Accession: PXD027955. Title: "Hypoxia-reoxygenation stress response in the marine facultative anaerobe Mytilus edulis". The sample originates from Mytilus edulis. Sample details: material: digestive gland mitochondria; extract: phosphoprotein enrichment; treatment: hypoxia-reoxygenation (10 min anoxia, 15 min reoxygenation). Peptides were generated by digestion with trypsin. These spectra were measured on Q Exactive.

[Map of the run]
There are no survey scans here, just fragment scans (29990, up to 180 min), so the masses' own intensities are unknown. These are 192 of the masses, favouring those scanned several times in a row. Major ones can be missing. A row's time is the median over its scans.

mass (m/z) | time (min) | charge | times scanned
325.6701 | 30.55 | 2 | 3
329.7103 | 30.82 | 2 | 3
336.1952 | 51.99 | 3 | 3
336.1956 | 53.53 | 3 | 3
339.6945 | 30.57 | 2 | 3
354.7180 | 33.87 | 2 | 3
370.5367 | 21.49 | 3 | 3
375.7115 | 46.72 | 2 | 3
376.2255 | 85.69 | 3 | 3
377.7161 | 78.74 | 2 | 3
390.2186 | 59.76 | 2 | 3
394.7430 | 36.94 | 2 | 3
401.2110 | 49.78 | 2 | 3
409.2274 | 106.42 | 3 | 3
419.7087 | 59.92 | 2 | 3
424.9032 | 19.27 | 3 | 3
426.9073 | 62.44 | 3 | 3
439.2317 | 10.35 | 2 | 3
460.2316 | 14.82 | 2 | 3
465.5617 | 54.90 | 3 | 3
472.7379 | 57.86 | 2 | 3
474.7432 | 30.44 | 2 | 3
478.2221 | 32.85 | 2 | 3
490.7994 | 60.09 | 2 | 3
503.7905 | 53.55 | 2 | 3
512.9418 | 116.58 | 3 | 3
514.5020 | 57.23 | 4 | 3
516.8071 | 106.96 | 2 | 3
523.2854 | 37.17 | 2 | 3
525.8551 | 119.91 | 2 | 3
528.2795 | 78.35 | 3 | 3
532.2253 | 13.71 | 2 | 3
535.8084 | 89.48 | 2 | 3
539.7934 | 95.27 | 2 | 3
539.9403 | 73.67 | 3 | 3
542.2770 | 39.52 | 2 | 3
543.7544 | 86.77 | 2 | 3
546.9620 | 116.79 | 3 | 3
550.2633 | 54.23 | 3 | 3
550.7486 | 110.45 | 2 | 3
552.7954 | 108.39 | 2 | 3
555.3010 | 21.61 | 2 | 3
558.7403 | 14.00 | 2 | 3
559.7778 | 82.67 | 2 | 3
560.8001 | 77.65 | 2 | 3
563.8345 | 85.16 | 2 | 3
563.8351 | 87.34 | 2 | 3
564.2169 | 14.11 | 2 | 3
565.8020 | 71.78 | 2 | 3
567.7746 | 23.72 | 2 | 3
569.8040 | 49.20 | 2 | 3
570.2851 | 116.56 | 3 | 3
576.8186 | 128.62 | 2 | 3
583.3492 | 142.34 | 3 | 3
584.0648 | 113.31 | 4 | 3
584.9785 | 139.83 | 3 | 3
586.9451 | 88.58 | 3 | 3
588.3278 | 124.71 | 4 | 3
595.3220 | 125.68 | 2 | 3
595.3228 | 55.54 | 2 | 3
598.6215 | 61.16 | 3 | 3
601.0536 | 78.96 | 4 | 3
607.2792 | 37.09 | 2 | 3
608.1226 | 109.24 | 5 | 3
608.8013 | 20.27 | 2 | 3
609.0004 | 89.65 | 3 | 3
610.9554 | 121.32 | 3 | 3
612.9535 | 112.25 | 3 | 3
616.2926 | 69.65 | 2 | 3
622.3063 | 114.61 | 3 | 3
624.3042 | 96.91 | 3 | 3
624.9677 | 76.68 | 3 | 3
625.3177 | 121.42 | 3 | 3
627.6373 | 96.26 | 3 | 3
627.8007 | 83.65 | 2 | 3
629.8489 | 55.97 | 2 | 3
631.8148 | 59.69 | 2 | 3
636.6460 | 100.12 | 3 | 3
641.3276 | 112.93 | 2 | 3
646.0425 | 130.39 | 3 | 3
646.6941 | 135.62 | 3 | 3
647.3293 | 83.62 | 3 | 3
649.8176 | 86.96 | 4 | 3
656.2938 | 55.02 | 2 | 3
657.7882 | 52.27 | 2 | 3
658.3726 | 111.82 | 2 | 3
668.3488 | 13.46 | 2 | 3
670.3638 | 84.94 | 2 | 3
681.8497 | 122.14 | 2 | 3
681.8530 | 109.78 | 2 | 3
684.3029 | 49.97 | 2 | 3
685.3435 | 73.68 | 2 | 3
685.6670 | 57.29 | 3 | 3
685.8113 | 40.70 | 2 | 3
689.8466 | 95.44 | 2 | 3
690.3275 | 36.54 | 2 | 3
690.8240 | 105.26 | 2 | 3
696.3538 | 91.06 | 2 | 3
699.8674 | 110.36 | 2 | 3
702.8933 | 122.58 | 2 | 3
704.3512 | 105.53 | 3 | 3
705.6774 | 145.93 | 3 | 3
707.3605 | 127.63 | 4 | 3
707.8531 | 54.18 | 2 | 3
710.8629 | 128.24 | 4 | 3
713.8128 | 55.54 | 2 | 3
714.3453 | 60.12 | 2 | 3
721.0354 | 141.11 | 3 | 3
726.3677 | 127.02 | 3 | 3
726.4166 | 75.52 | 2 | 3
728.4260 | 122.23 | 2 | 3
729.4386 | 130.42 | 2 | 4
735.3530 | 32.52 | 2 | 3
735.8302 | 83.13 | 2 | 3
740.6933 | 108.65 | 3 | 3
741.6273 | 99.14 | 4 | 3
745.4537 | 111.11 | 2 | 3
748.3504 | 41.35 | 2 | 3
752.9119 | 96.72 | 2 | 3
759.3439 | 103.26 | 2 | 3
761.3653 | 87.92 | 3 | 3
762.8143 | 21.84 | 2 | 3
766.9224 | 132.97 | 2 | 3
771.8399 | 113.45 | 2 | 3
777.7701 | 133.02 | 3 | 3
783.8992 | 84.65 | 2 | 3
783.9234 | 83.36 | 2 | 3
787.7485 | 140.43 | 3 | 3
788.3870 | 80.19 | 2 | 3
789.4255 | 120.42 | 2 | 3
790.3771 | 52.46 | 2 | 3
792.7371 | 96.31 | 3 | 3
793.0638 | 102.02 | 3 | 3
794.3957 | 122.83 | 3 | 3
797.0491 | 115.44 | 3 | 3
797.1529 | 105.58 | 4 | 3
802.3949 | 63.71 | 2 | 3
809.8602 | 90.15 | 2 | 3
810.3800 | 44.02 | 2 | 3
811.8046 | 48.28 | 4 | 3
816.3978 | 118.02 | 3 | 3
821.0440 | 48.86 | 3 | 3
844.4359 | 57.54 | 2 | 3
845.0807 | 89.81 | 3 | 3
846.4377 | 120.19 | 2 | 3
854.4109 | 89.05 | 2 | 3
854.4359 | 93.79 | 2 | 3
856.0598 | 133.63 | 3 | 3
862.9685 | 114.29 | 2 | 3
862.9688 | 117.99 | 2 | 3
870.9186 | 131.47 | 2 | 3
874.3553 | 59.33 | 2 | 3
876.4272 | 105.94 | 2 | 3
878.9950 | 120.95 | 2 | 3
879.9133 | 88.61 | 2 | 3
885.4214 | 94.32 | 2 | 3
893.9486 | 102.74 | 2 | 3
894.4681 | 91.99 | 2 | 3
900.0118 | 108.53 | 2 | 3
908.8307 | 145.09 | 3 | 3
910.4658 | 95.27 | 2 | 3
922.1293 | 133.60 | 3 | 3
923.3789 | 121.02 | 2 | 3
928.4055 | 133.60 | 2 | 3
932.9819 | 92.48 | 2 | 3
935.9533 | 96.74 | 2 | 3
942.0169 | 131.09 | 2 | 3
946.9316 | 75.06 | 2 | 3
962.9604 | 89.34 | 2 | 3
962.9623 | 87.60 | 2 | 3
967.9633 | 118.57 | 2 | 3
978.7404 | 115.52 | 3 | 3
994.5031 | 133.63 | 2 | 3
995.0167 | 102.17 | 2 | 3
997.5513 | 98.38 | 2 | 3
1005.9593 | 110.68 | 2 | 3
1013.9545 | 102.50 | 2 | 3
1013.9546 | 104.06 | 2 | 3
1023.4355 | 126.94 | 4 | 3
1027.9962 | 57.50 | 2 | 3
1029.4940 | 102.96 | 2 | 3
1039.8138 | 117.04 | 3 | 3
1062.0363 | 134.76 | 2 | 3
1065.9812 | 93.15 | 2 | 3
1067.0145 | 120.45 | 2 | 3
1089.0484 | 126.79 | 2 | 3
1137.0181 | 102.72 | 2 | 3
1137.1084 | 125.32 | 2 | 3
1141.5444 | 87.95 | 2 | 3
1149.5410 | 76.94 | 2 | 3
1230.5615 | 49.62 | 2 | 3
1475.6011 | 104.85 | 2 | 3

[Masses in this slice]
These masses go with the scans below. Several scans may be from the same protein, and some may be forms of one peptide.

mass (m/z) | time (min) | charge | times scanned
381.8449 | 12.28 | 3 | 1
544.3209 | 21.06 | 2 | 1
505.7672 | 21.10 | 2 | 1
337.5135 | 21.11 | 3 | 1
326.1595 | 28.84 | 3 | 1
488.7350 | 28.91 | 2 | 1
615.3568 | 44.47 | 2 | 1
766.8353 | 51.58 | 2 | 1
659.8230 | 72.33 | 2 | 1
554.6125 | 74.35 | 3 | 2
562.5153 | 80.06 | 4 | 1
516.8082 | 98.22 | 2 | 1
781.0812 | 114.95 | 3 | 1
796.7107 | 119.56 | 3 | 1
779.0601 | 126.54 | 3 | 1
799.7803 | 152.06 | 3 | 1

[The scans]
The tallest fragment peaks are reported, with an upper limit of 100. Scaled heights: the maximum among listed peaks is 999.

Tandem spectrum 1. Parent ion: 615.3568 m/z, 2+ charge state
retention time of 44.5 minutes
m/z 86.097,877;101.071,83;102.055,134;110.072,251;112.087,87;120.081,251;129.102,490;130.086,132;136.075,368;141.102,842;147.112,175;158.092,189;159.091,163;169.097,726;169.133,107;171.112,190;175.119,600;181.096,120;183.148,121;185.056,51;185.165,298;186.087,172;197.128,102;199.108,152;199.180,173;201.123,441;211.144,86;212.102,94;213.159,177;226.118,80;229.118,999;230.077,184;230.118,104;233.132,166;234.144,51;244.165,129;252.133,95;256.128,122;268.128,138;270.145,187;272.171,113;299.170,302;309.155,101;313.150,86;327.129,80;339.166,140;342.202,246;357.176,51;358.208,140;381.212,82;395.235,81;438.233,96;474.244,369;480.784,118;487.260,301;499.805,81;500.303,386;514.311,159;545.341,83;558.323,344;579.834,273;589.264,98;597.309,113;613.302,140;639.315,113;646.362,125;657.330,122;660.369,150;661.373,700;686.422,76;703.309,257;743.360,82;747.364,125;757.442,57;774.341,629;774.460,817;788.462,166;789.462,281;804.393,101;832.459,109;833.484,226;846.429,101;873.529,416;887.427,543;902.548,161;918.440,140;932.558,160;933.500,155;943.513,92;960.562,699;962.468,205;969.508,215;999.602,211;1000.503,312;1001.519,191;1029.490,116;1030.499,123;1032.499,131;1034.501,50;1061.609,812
Leading candidate: APTSVLFRPNK
Conf.: 99%
Could also be: n/a
From: Heat shock 70 kDa protein 12A (MEDL_8424, A0A8S3QB39)
Fragment ions: 86.097 imm L/I, 141.102 a2, 774.460 y6, 1061.609 y9, 169.097 b2, 661.373 y5, 960.562 y8, 129.102 y1-H2O, 873.529 y7, 579.834 y10(2+), 120.081 imm F, 270.145 b3, 147.112 y1, 514.311 y4, 339.166 b4-H2O, 358.208 y3, 130.086 y1-NH3, 480.784 y8(2+), 438.233 b5-H2O, 252.133 b3-H2O, 112.087 imm R-NH3, 357.176 b4
Looks chimeric with: VEIIANDQGNR, 2+, precursor 614.82. Ions: 175.119 y1, 229.118 b2, 342.202 b3, 474.244 y4, 589.264 y5, 703.309 y6, 887.427 y8

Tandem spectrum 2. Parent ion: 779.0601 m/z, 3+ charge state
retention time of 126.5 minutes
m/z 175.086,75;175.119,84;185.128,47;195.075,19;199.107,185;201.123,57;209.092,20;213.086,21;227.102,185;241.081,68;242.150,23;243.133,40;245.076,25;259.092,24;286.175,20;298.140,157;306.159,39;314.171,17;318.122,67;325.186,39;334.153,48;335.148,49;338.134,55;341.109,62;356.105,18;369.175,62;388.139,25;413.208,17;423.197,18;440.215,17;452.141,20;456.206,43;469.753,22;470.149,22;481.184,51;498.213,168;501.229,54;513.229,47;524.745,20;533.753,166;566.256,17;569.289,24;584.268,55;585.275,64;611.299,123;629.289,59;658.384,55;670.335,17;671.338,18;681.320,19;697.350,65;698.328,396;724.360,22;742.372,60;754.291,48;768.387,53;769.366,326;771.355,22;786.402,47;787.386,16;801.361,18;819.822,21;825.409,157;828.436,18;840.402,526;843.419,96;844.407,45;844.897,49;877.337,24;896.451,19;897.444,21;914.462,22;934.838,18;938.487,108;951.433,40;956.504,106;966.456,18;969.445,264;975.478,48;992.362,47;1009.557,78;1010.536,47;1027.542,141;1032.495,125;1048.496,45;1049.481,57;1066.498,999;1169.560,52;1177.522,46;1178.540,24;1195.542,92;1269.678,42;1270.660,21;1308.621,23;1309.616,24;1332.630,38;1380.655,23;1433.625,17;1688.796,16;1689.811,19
Leading candidate: AGISGDQLTLALEPEAASLYC(+57.02)R
Conf.: 99%
Could also be: n/a
From: a variant or close relative of Heat shock 70 kDa protein 12A (MEDL_8424, A0A8S3QB39)
Fragment ions: 1066.498 y9, 840.402 y7, 698.328 y5, 769.366 y6, 969.445 y8, 227.102 int EP, 199.107 int EP-CO, 498.213 y3, 533.753 y9(2+), 825.409 b9-H2O, 298.140 int PEA, 1027.542 b11, 611.299 y4, 938.487 b10-H2O, 956.504 b10, 843.419 b9, 1195.542 y10, 175.119 y1, 318.122 y2-NH3, 369.175 int PEAA, 742.372 b8, 629.289 b7, 1049.481 y9-NH3, 201.123 int IS, 501.229 b6, 481.184 y3-NH3, 335.148 y2, 975.478 y17(2+), 185.128 int LA, 1177.522 y10-H2O, 1048.496 y9-H2O, 456.206 int PEAAS, 1269.678 b13, 243.133 int LE, 951.433 y8-H2O, 1309.616 y11 M+1, 569.289 int PEAASL, 242.150 b3, 1308.621 y11, 724.360 b8-H2O, 209.092 int EP-H2O, 524.745 y9-H2O(2+), 286.175 int TLA, 314.171 int ALE

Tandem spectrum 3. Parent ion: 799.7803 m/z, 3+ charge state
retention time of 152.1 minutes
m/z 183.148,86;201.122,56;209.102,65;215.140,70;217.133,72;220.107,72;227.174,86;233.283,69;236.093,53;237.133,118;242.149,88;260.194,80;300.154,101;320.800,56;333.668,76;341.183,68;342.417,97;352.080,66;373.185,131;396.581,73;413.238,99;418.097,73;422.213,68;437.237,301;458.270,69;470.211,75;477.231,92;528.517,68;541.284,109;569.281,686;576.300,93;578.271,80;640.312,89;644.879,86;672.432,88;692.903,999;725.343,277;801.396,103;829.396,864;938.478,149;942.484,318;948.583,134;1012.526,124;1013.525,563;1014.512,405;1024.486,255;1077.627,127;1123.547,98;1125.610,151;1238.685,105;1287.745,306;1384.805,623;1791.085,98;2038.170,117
Leading candidate: VHANFPYIAPPLEYILGELLK
Conf.: 99%
Could also be: n/a
From: Protein-serine/threonine kinase (MEDL_60338, A0A8S3US23)
Fragment ions: 692.903 y12(2+), 829.396 b7, 569.281 b5, 1384.805 y12, 1013.525 b9, 942.484 b8, 1287.745 y11, 437.237 int PPLE, 948.583 y8, 1077.627 y9, 237.133 b2, 541.284 a5, 801.396 a7, 300.154 int LGE, 413.238 int ILGE, 672.432 y6, 227.174 int IL, 260.194 y2, 333.668 b6(2+), 470.211 int HANF, 422.213 b4, 209.102 int HA

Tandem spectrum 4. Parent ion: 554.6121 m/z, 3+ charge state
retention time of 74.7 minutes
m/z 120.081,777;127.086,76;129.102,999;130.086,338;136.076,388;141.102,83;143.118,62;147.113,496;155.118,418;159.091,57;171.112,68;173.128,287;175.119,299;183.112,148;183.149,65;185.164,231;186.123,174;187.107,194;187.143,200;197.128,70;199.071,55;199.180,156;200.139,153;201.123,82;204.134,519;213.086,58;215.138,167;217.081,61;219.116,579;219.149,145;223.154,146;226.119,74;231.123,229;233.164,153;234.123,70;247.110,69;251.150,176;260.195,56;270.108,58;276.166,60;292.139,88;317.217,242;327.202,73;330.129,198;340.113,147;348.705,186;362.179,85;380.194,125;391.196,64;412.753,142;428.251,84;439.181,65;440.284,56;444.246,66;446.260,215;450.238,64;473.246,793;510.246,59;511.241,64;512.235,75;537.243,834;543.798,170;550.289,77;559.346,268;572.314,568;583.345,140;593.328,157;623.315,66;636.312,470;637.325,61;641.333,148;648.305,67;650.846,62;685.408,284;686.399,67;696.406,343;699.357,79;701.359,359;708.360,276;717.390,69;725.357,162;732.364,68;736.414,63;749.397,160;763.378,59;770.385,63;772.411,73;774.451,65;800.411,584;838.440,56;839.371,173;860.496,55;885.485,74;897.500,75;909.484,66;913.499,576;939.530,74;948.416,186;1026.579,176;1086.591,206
Leading candidate: M(+15.99)VDDVFDKHIEIGK
Conf.: 99%
Could also be: n/a
From: Heat shock 70 kDa protein 12A (MEDL_8424, A0A8S3QB39)
Fragment ions: 129.102 y1-H2O, 120.081 imm F, 219.116 a2, 204.134 y2, 147.113 y1, 696.406 y6, 130.086 y1-NH3, 708.360 y12(2+), 559.346 y5, 317.217 y3, 446.260 y4, 1086.591 y9, 330.129 int VDD, 187.107 y2-NH3, 348.705 y6(2+), 948.416 b8-H2O, 186.123 y2-H2O, 543.798 y9(2+), 593.328 y10(2+), 183.112 b2-CH4SO, 412.753 y7(2+), 380.194 int HIE, 362.179 int HIE-H2O, 428.251 y4-H2O, 699.357 y12-H2O(2+), 512.235 b5-CH4SO, 939.530 y8, 247.110 b2, 391.196 int FDK, 650.846 y11(2+)

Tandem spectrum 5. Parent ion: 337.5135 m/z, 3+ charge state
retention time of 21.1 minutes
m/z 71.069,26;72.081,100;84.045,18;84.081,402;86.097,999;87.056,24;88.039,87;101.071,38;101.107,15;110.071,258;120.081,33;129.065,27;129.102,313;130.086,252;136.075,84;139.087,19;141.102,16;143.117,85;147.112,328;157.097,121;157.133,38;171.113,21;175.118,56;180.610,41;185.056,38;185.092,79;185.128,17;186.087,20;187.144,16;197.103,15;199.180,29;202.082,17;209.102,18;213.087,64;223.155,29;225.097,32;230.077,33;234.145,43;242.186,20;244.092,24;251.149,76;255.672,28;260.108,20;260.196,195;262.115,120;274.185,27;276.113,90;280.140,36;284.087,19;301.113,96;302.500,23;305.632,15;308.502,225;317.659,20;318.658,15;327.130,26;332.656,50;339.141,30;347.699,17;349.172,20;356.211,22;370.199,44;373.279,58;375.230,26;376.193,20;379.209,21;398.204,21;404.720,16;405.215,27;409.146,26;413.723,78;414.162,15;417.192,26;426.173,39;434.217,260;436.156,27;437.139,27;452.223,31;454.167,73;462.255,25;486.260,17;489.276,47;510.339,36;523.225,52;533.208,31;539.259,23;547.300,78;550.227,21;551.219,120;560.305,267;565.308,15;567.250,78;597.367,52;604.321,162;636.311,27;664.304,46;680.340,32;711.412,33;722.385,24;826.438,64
Leading candidate: SPDNSHLLK
Conf.: 99%
Could also be: n/a
From: Protein-serine/threonine kinase (MEDL_60338, A0A8S3US23)
Fragment ions: 86.097 imm L/I, 84.081 imm K-NH3, 147.112 y1, 129.102 y1-H2O, 110.071 imm H, 130.086 y1-NH3, 308.502 y8(3+), 260.196 y2, 157.097 a2, 551.219 int PDNSH, 88.039 imm D, 185.092 b2, 413.723 y7(2+), 454.167 int DNSH, 826.438 y7, 373.279 y3, 597.367 y5, 664.304 int PDNSHL, 510.339 y4, 711.412 y6, 452.223 int NSHL, 339.141 int NSH, 255.672 y4(2+), 405.215 y7-NH3(2+), 327.130 int PDN, 462.255 y8(2+), 87.056 imm N, 356.211 y6(2+), 242.186 y2-H2O, 347.699 y6-NH3(2+), 404.720 y7-H2O(2+), 187.144 y3(2+), 101.107 imm K, 414.162 b4

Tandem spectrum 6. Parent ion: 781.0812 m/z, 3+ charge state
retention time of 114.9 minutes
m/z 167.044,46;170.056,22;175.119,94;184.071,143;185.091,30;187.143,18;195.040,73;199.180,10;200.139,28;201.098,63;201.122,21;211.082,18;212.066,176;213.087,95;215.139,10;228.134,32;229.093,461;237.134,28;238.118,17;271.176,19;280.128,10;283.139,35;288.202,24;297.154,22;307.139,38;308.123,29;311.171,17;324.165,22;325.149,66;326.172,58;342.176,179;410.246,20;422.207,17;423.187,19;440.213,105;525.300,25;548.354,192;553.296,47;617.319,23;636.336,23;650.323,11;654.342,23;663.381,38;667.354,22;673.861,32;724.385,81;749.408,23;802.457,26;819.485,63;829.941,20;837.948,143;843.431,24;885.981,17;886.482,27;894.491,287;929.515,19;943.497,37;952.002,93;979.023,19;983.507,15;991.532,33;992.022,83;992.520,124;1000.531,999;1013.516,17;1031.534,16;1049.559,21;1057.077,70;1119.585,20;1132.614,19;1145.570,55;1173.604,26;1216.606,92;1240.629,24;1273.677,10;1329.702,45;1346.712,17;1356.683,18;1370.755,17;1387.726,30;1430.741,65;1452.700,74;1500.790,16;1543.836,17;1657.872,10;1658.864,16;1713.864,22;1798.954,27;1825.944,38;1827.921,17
Leading candidate: NNLPDINITIANNDRDFIIR
Conf.: 99%
Could also be: n/a
From: Protein-serine/threonine kinase (MEDL_60338, A0A8S3US23)
Fragment ions: 1000.531 y17(2+), 229.093 b2, 894.491 y15(2+), 548.354 y4, 342.176 b3, 212.066 b2-NH3, 837.948 y14(2+), 992.520 y17-NH3(2+) M+1, 440.213 int NLPD, 213.087 int PD, 175.119 y1, 952.002 y16(2+), 1216.606 y10-NH3, 992.022 y17-NH3(2+), 724.385 y12(2+), 1057.077 y18(2+), 325.149 b3-NH3, 1430.741 y12-NH3, 819.485 y6, 201.098 a2, 326.172 int LPD, 1145.570 y9-NH3, 553.296 int PDINI, 663.381 y5, 943.497 y16-NH3(2+), 991.532 y17-H2O(2+), 673.861 y11(2+), 228.134 int NL, 185.091 int PD-CO, 200.139 int NL-CO, 886.482 y15-NH3(2+) M+1, 802.457 y6-NH3, 288.202 y2, 617.319 y10(2+), 654.342 int PDINIT, 324.165 b3-H2O, 667.354 y17(3+), 410.246 y6(2+), 271.176 y2-NH3, 211.082 b2-H2O, 187.143 int IT-CO, 885.981 y15-NH3(2+), 422.207 b4-NH3, 1346.712 y11, 1658.864 y14-NH3 M+1, 1031.534 y8-NH3, 215.139 int IT, 1657.872 y14-NH3

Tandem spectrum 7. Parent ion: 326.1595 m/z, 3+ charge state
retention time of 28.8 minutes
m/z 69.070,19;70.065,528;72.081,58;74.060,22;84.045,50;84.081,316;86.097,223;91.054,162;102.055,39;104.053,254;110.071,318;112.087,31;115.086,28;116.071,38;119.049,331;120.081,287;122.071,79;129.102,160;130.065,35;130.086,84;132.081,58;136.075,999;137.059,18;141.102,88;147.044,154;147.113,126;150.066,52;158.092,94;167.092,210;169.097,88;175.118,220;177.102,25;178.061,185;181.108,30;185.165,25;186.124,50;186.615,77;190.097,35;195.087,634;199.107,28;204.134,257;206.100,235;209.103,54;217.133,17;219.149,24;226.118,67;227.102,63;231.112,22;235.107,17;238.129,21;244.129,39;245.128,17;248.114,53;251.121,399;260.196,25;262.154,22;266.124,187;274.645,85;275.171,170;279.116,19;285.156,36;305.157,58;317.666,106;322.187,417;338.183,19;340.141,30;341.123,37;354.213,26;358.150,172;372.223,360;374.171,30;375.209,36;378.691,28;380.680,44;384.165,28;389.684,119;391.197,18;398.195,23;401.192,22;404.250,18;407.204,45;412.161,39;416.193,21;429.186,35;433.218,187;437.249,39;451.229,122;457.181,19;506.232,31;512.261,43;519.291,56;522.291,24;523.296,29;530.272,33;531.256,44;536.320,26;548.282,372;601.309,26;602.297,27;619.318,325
Leading candidate: YGHAPEFR
Conf.: 99%
Could also be: n/a
From: Protein-serine/threonine kinase (MEDL_60338, A0A8S3US23)
Fragment ions: 136.075 imm Y, 195.087 int GH, 70.065 imm P, 322.187 y2, 548.282 y4, 619.318 y5, 110.071 imm H, 120.081 imm F, 175.118 y1, 167.092 int GH-CO, 266.124 int GHA, 433.218 y3-H2O, 358.150 b3, 451.229 y3, 158.092 y1-NH3, 141.102 int AP-CO, 169.097 int AP, 274.645 y4(2+), 226.118 y3(2+), 227.102 int PE, 305.157 y2-NH3, 209.103 int HA, 84.045 imm E-H2O, 407.204 y7(2+), 531.256 y4-NH3, 102.055 imm E, 429.186 b4, 530.272 y4-H2O, 112.087 imm R-NH3, 374.171 int PEF, 340.141 b3-H2O, 181.108 int HA-CO, 378.691 y6(2+), 199.107 int PE-CO, 602.297 y5-NH3, 601.309 y5-H2O, 398.195 y7-H2O(2+), 401.192 a4

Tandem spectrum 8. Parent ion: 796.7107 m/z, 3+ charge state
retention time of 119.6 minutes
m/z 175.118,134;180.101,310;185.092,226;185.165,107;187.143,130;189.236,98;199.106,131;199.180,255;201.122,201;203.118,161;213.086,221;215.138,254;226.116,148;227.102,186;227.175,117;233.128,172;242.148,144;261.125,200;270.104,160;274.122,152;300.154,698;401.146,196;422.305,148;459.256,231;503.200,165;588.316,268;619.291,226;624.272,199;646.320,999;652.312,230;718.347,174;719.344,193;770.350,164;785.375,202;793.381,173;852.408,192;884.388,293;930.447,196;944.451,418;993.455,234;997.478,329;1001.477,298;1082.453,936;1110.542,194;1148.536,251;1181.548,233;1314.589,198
Leading candidate: no peptide assigned

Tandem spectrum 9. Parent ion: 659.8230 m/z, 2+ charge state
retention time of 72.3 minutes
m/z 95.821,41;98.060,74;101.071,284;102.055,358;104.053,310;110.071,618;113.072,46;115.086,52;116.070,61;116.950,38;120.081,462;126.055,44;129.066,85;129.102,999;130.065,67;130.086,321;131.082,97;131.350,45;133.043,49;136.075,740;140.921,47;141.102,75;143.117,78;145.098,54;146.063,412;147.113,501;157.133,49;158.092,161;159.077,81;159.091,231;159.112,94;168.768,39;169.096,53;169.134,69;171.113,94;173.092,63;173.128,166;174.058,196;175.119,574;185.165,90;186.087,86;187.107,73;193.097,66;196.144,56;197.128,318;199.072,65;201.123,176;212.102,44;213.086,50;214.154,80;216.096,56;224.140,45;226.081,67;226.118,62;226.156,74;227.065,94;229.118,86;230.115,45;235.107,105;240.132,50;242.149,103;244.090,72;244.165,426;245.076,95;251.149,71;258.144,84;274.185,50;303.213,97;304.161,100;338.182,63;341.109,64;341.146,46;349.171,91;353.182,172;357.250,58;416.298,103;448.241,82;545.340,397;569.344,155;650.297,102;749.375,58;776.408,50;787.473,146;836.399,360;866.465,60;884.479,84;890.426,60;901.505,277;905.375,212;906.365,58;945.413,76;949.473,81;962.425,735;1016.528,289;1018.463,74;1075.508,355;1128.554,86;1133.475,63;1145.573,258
Leading candidate: (+42.01)-MEDNELEIKR
Conf.: 90%
Could also be: n/a
From: Repressor of yield of DENV protein homolog (MEDL_12062, A0A8S3QQI5)
Fragment ions: 175.119 y1, 146.063 a1, 545.340 y4, 102.055 imm E, 104.053 imm M, 1016.528 y8, 901.505 y7, 1145.573 y9, 174.058 b1, 158.092 y1-NH3, 787.473 y6, 416.298 y3, 303.213 y2, 1128.554 y9-NH3, 884.479 y7-NH3

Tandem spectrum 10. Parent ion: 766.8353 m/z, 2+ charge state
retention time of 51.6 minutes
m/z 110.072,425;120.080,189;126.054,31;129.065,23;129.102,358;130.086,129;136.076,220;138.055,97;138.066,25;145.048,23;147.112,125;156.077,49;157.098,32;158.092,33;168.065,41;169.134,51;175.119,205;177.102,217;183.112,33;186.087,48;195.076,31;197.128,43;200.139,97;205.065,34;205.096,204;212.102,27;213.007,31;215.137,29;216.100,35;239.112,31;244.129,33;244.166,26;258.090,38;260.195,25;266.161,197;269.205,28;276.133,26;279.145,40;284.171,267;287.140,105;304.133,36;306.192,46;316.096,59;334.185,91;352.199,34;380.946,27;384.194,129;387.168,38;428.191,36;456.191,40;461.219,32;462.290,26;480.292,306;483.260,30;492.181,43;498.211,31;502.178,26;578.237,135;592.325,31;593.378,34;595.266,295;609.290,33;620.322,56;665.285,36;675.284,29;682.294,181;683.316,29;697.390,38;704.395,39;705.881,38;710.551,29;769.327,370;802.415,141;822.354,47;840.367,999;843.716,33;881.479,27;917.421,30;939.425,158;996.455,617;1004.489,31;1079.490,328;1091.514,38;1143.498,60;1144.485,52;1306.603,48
Leading candidate: GFGQM(+15.99)GVASSPC(+57.02)YR
Conf.: 99%
Could also be: n/a
From: Repressor of yield of DENV protein homolog (MEDL_12062, A0A8S3QQI5)
Fragment ions: 840.367 y7, 996.455 y9, 769.327 y6, 129.102 int GV-CO, 1079.490 y10-CH4SO, 595.266 y4, 136.076 imm Y, 177.102 a2, 175.119 y1, 205.096 b2, 120.080 imm F, 682.294 y5, 939.425 y8, 578.237 y4-NH3, 1143.498 y10, 186.087 int GQ, 822.354 y7-H2O, 258.090 int PC(+57.02), 304.133 int M(+15.99)GV, 205.065 int M(+15.99)G, 158.092 y1-NH3, 461.219 y8-H2O(2+), 157.098 int GV, 498.211 y3, 675.284 b7-H2O

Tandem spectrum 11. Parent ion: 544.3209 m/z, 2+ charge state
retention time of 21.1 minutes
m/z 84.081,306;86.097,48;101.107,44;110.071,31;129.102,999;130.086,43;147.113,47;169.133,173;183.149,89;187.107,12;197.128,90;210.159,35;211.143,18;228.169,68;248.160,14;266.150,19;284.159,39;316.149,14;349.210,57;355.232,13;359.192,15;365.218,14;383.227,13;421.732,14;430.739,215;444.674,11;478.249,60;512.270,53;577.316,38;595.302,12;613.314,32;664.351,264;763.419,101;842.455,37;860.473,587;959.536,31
Leading candidate: KVPVSVETTK
Conf.: 99%
Could also be: n/a
From: Heat shock 70 kDa protein 12A (MEDL_8424, A0A8S3QB39)
Fragment ions: 129.102 y1-H2O, 860.473 y8, 84.081 imm K-NH3, 664.351 y6, 430.739 y8(2+), 169.133 int VP-CO, 763.419 y7, 197.128 int VP, 228.169 b2, 478.249 y4, 349.210 y3, 512.270 int PVSVE, 147.113 y1, 101.107 a1, 130.086 y1-NH3, 284.159 int PVS, 577.316 y5, 842.455 y8-H2O, 210.159 b2-H2O, 613.314 int PVSVET, 959.536 y9, 266.150 int PVS-H2O, 211.143 b2-NH3, 421.732 y8-H2O(2+), 248.160 y2, 316.149 int SVE, 383.227 int VPVS, 187.107 int VS

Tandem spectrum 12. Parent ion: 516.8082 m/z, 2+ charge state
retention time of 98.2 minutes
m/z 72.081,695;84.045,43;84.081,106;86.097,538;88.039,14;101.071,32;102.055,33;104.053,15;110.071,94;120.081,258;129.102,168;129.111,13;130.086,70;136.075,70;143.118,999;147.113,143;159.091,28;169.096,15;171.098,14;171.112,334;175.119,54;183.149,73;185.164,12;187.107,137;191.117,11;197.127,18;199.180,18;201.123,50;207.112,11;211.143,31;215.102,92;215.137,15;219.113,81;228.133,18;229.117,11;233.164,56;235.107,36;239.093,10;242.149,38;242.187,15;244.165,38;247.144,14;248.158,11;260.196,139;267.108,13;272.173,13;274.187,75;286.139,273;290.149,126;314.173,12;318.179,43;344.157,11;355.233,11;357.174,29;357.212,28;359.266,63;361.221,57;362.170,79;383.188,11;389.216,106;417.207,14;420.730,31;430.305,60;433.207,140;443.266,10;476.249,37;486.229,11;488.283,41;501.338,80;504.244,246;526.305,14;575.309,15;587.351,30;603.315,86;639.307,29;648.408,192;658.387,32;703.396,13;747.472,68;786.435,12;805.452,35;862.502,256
Leading candidate: AVDVFAAVIK
Conf.: 99%
Could also be: n/a
From: Heat shock 70 kDa protein 12A (MEDL_8424, A0A8S3QB39)
Fragment ions: 143.118 a2, 72.081 imm V, 86.097 imm L/I, 171.112 b2, 286.139 b3, 120.081 imm F, 862.502 y8, 648.408 y6, 129.102 y1-H2O, 147.113 y1, 433.207 int DVFA, 260.196 y2, 187.107 int VD-CO, 290.149 int FAA, 389.216 int VFAA, 84.081 imm K-NH3, 215.102 int VD, 603.315 b6, 219.113 int FA, 501.338 y5, 362.170 int DVF, 130.086 y1-NH3, 747.472 y7, 359.266 y3, 430.305 y4, 318.179 int VFA, 242.149 int AAV, 242.187 y2-H2O, 88.039 imm D, 247.144 int VF, 314.173 int VDV, 355.233 int AAVI, 191.117 int FA-CO

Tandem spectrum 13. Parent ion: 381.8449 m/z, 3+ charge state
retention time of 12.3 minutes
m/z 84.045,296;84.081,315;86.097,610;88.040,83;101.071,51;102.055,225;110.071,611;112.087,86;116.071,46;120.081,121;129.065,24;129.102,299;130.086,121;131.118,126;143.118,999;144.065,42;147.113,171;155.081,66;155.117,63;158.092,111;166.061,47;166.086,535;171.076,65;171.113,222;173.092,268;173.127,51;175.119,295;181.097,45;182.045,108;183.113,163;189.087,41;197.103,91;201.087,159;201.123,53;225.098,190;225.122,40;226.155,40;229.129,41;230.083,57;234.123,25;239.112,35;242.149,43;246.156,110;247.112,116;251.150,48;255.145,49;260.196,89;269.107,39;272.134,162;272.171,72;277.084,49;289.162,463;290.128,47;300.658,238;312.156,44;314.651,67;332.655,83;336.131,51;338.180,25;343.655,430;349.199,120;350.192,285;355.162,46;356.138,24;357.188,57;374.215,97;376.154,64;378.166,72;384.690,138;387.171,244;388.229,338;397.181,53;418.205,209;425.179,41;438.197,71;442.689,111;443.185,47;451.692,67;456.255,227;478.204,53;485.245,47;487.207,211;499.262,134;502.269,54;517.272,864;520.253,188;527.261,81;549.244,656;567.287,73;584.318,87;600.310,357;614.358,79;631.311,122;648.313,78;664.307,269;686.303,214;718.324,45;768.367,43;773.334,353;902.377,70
Leading candidate: AVAESHMENR
Conf.: 99%
Could also be: n/a
From: Protein-serine/threonine kinase (MEDL_60338, A0A8S3US23)
Fragment ions: 143.118 a2, 549.244 y4, 110.071 imm H, 289.162 y2, 343.655 y5(2+), 773.334 y6, 84.045 imm E-H2O, 175.119 y1, 387.171 y6(2+), 102.055 imm E, 171.113 b2, 686.303 y5, 487.207 y8(2+), 418.205 y3, 272.134 y2-NH3, 158.092 y1-NH3, 442.689 y7-H2O(2+), 112.087 imm R-NH3, 378.166 y6-H2O(2+), 902.377 y7, 451.692 y7(2+), 478.204 y8-H2O(2+), 242.149 b3, 425.179 int AESH, 356.138 int SHM

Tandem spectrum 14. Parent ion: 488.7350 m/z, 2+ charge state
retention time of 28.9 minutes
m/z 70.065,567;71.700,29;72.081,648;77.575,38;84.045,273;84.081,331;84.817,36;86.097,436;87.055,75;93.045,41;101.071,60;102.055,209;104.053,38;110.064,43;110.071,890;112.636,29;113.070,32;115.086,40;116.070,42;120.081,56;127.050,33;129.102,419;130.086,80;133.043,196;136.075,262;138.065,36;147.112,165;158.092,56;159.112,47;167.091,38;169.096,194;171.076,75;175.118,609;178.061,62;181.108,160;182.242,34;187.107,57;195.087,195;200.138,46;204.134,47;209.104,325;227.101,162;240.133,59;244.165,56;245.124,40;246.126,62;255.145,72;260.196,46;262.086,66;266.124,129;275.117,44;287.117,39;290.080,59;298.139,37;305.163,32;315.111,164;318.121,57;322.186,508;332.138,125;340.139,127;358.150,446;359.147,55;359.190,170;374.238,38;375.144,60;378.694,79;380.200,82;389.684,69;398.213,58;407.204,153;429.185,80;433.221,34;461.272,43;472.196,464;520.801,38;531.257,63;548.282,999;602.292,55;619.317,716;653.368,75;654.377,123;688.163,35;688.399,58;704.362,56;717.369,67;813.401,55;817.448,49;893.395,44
Same neutral mass as scan 7, at another charge and at about the same time. Shared peaks include that scan's b3, b4, y1, y2, y4, y5, y6(2+) and y7(2+).
Leading candidate: YGHAPEFR
Conf.: 99%
Could also be: n/a
From: Protein-serine/threonine kinase (MEDL_60338, A0A8S3US23)
Fragment ions: 548.282 y4, 110.071 imm H, 619.317 y5, 175.118 y1, 70.065 imm P, 322.186 y2, 358.150 b3, 209.104 int HA, 84.045 imm E-H2O, 136.075 imm Y, 102.055 imm E, 195.087 int GH, 169.096 int AP, 227.101 int PE, 181.108 int HA-CO, 407.204 y7(2+), 266.124 int GHA, 340.139 b3-H2O, 429.185 b4, 378.694 y6(2+), 531.257 y4-NH3, 158.092 y1-NH3, 120.081 imm F, 602.292 y5-NH3, 813.401 y7, 167.091 int GH-CO, 298.139 int APE, 433.221 y3-H2O, 305.163 y2-NH3

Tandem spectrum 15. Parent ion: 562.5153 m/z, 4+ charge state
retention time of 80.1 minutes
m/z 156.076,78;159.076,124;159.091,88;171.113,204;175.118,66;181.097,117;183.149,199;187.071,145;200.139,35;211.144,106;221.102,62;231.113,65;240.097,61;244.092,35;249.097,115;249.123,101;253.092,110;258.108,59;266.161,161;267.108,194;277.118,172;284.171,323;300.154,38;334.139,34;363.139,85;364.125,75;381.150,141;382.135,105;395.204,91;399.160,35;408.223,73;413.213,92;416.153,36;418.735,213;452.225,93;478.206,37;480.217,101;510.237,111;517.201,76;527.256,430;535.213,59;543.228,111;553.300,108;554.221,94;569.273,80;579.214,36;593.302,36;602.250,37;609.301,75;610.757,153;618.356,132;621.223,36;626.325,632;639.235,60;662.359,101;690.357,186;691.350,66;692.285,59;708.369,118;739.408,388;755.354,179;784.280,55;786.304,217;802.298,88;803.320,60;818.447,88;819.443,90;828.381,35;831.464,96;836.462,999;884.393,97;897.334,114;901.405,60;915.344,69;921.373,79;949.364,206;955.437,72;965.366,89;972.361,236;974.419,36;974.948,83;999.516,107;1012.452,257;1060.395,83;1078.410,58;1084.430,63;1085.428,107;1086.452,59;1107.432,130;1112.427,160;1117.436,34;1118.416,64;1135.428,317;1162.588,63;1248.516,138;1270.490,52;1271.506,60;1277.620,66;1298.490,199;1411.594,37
Leading candidate: IGEFEQEHDYYPLVNEHK
Conf.: 99%
Could also be: n/a
From: Heat shock 70 kDa protein 12A (MEDL_8424, A0A8S3QB39)
Fragment ions: 836.462 y7, 626.325 y5, 527.256 y4, 739.408 y6, 284.171 y2, 418.735 y7(2+), 171.113 b2, 690.357 int PLVNEH, 266.161 y2-H2O, 381.150 int NEH, 1248.516 b10, 543.228 b9(2+), 553.300 int PLVNE, 999.516 y8, 382.135 int EHD, 480.217 int VNEH, 413.213 y3, 395.204 y3-H2O, 819.443 y7-H2O M+1, 818.447 y7-H2O, 363.139 int NEH-H2O, 609.301 y5-NH3, 364.125 int EHD-H2O, 1277.620 y10, 1162.588 y9, 300.154 b3, 416.153 int HDY, 334.139 int GEF

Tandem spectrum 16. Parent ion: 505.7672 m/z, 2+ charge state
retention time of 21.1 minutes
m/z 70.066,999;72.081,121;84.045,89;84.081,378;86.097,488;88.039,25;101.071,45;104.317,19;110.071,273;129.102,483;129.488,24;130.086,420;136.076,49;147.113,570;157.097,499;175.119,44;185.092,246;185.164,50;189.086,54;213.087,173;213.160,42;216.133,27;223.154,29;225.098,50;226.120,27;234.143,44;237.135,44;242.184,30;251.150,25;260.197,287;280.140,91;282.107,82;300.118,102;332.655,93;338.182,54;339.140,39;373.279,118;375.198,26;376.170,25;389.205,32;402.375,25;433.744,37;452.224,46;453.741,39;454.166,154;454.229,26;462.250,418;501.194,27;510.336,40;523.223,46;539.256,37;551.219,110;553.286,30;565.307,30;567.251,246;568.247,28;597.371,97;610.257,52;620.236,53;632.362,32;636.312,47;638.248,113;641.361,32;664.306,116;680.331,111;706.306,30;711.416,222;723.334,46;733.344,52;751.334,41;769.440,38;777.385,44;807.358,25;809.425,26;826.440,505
Same neutral mass as scan 5, at another charge and at about the same time. Recurring here: that scan's y1, y2, y3, y4, y5, y6, y7 and y8(2+).
Leading candidate: SPDNSHLLK
Conf.: 99%
Could also be: n/a
From: Protein-serine/threonine kinase (MEDL_60338, A0A8S3US23)
Fragment ions: 70.066 imm P, 147.113 y1, 826.440 y7, 157.097 a2, 86.097 imm L/I, 129.102 y1-H2O, 130.086 y1-NH3, 462.250 y8(2+), 84.081 imm K-NH3, 260.197 y2, 110.071 imm H, 185.092 b2, 711.416 y6, 213.087 int PD, 454.166 int DNSH, 373.279 y3, 664.306 int PDNSHL, 638.248 b6, 551.219 int PDNSH, 300.118 b3, 597.371 y5, 282.107 b3-H2O, 338.182 int SHL, 620.236 b6-H2O, 610.257 a6, 225.098 int SH, 452.224 int NSHL, 751.334 b7, 510.336 y4, 453.741 y8-NH3(2+), 339.140 int NSH, 242.184 y2-H2O, 223.154 int HL-CO, 501.194 b5, 376.170 b7(2+), 251.150 int HL, 88.039 imm D

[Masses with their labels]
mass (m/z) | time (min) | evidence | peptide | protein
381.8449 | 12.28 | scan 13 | AVAESHMENR | Protein-serine/threonine kinase (A0A8S3US23)
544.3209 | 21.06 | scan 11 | KVPVSVETTK | Heat shock 70 kDa protein 12A (A0A8S3QB39)
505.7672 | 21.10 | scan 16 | SPDNSHLLK | Protein-serine/threonine kinase (A0A8S3US23)
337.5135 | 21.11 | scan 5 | SPDNSHLLK | Protein-serine/threonine kinase (A0A8S3US23)
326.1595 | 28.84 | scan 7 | YGHAPEFR | Protein-serine/threonine kinase (A0A8S3US23)
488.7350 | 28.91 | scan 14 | YGHAPEFR | Protein-serine/threonine kinase (A0A8S3US23)
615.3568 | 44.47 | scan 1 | APTSVLFRPNK | Heat shock 70 kDa protein 12A (A0A8S3QB39)
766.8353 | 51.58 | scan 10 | GFGQM(+15.99)GVASSPC(+57.02)YR | Repressor of yield of DENV protein homolog (A0A8S3QQI5)
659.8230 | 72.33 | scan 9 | (+42.01)-MEDNELEIKR | Repressor of yield of DENV protein homolog (A0A8S3QQI5)
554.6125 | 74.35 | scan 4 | M(+15.99)VDDVFDKHIEIGK | Heat shock 70 kDa protein 12A (A0A8S3QB39)
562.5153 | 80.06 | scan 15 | IGEFEQEHDYYPLVNEHK | Heat shock 70 kDa protein 12A (A0A8S3QB39)
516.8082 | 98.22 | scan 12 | AVDVFAAVIK | Heat shock 70 kDa protein 12A (A0A8S3QB39)
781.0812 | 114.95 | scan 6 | NNLPDINITIANNDRDFIIR | Protein-serine/threonine kinase (A0A8S3US23)
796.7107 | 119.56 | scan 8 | unknown | -
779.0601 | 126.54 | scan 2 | AGISGDQLTLALEPEAASLYC(+57.02)R | a variant or close relative of Heat shock 70 kDa protein 12A (A0A8S3QB39)
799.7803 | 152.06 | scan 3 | VHANFPYIAPPLEYILGELLK | Protein-serine/threonine kinase (A0A8S3US23)

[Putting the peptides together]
- Scans 1, 2, 4, 11, 12 and 15: 6 peptides of Heat shock 70 kDa protein 12A (MEDL_8424, A0A8S3QB39) or of its close relatives.
- Scans 3, 5, 6, 7, 13, 14 and 16: 5 peptides of Protein-serine/threonine kinase (MEDL_60338, A0A8S3US23). These scans cover residues 77-85, 242-249, 254-274 and 279-308 of its 308 residues.
- Scans 9 and 10: 2 peptides of Repressor of yield of DENV protein homolog (MEDL_12062, A0A8S3QQI5). These scans cover residues 1-10 and 140-153 of its 247 residues.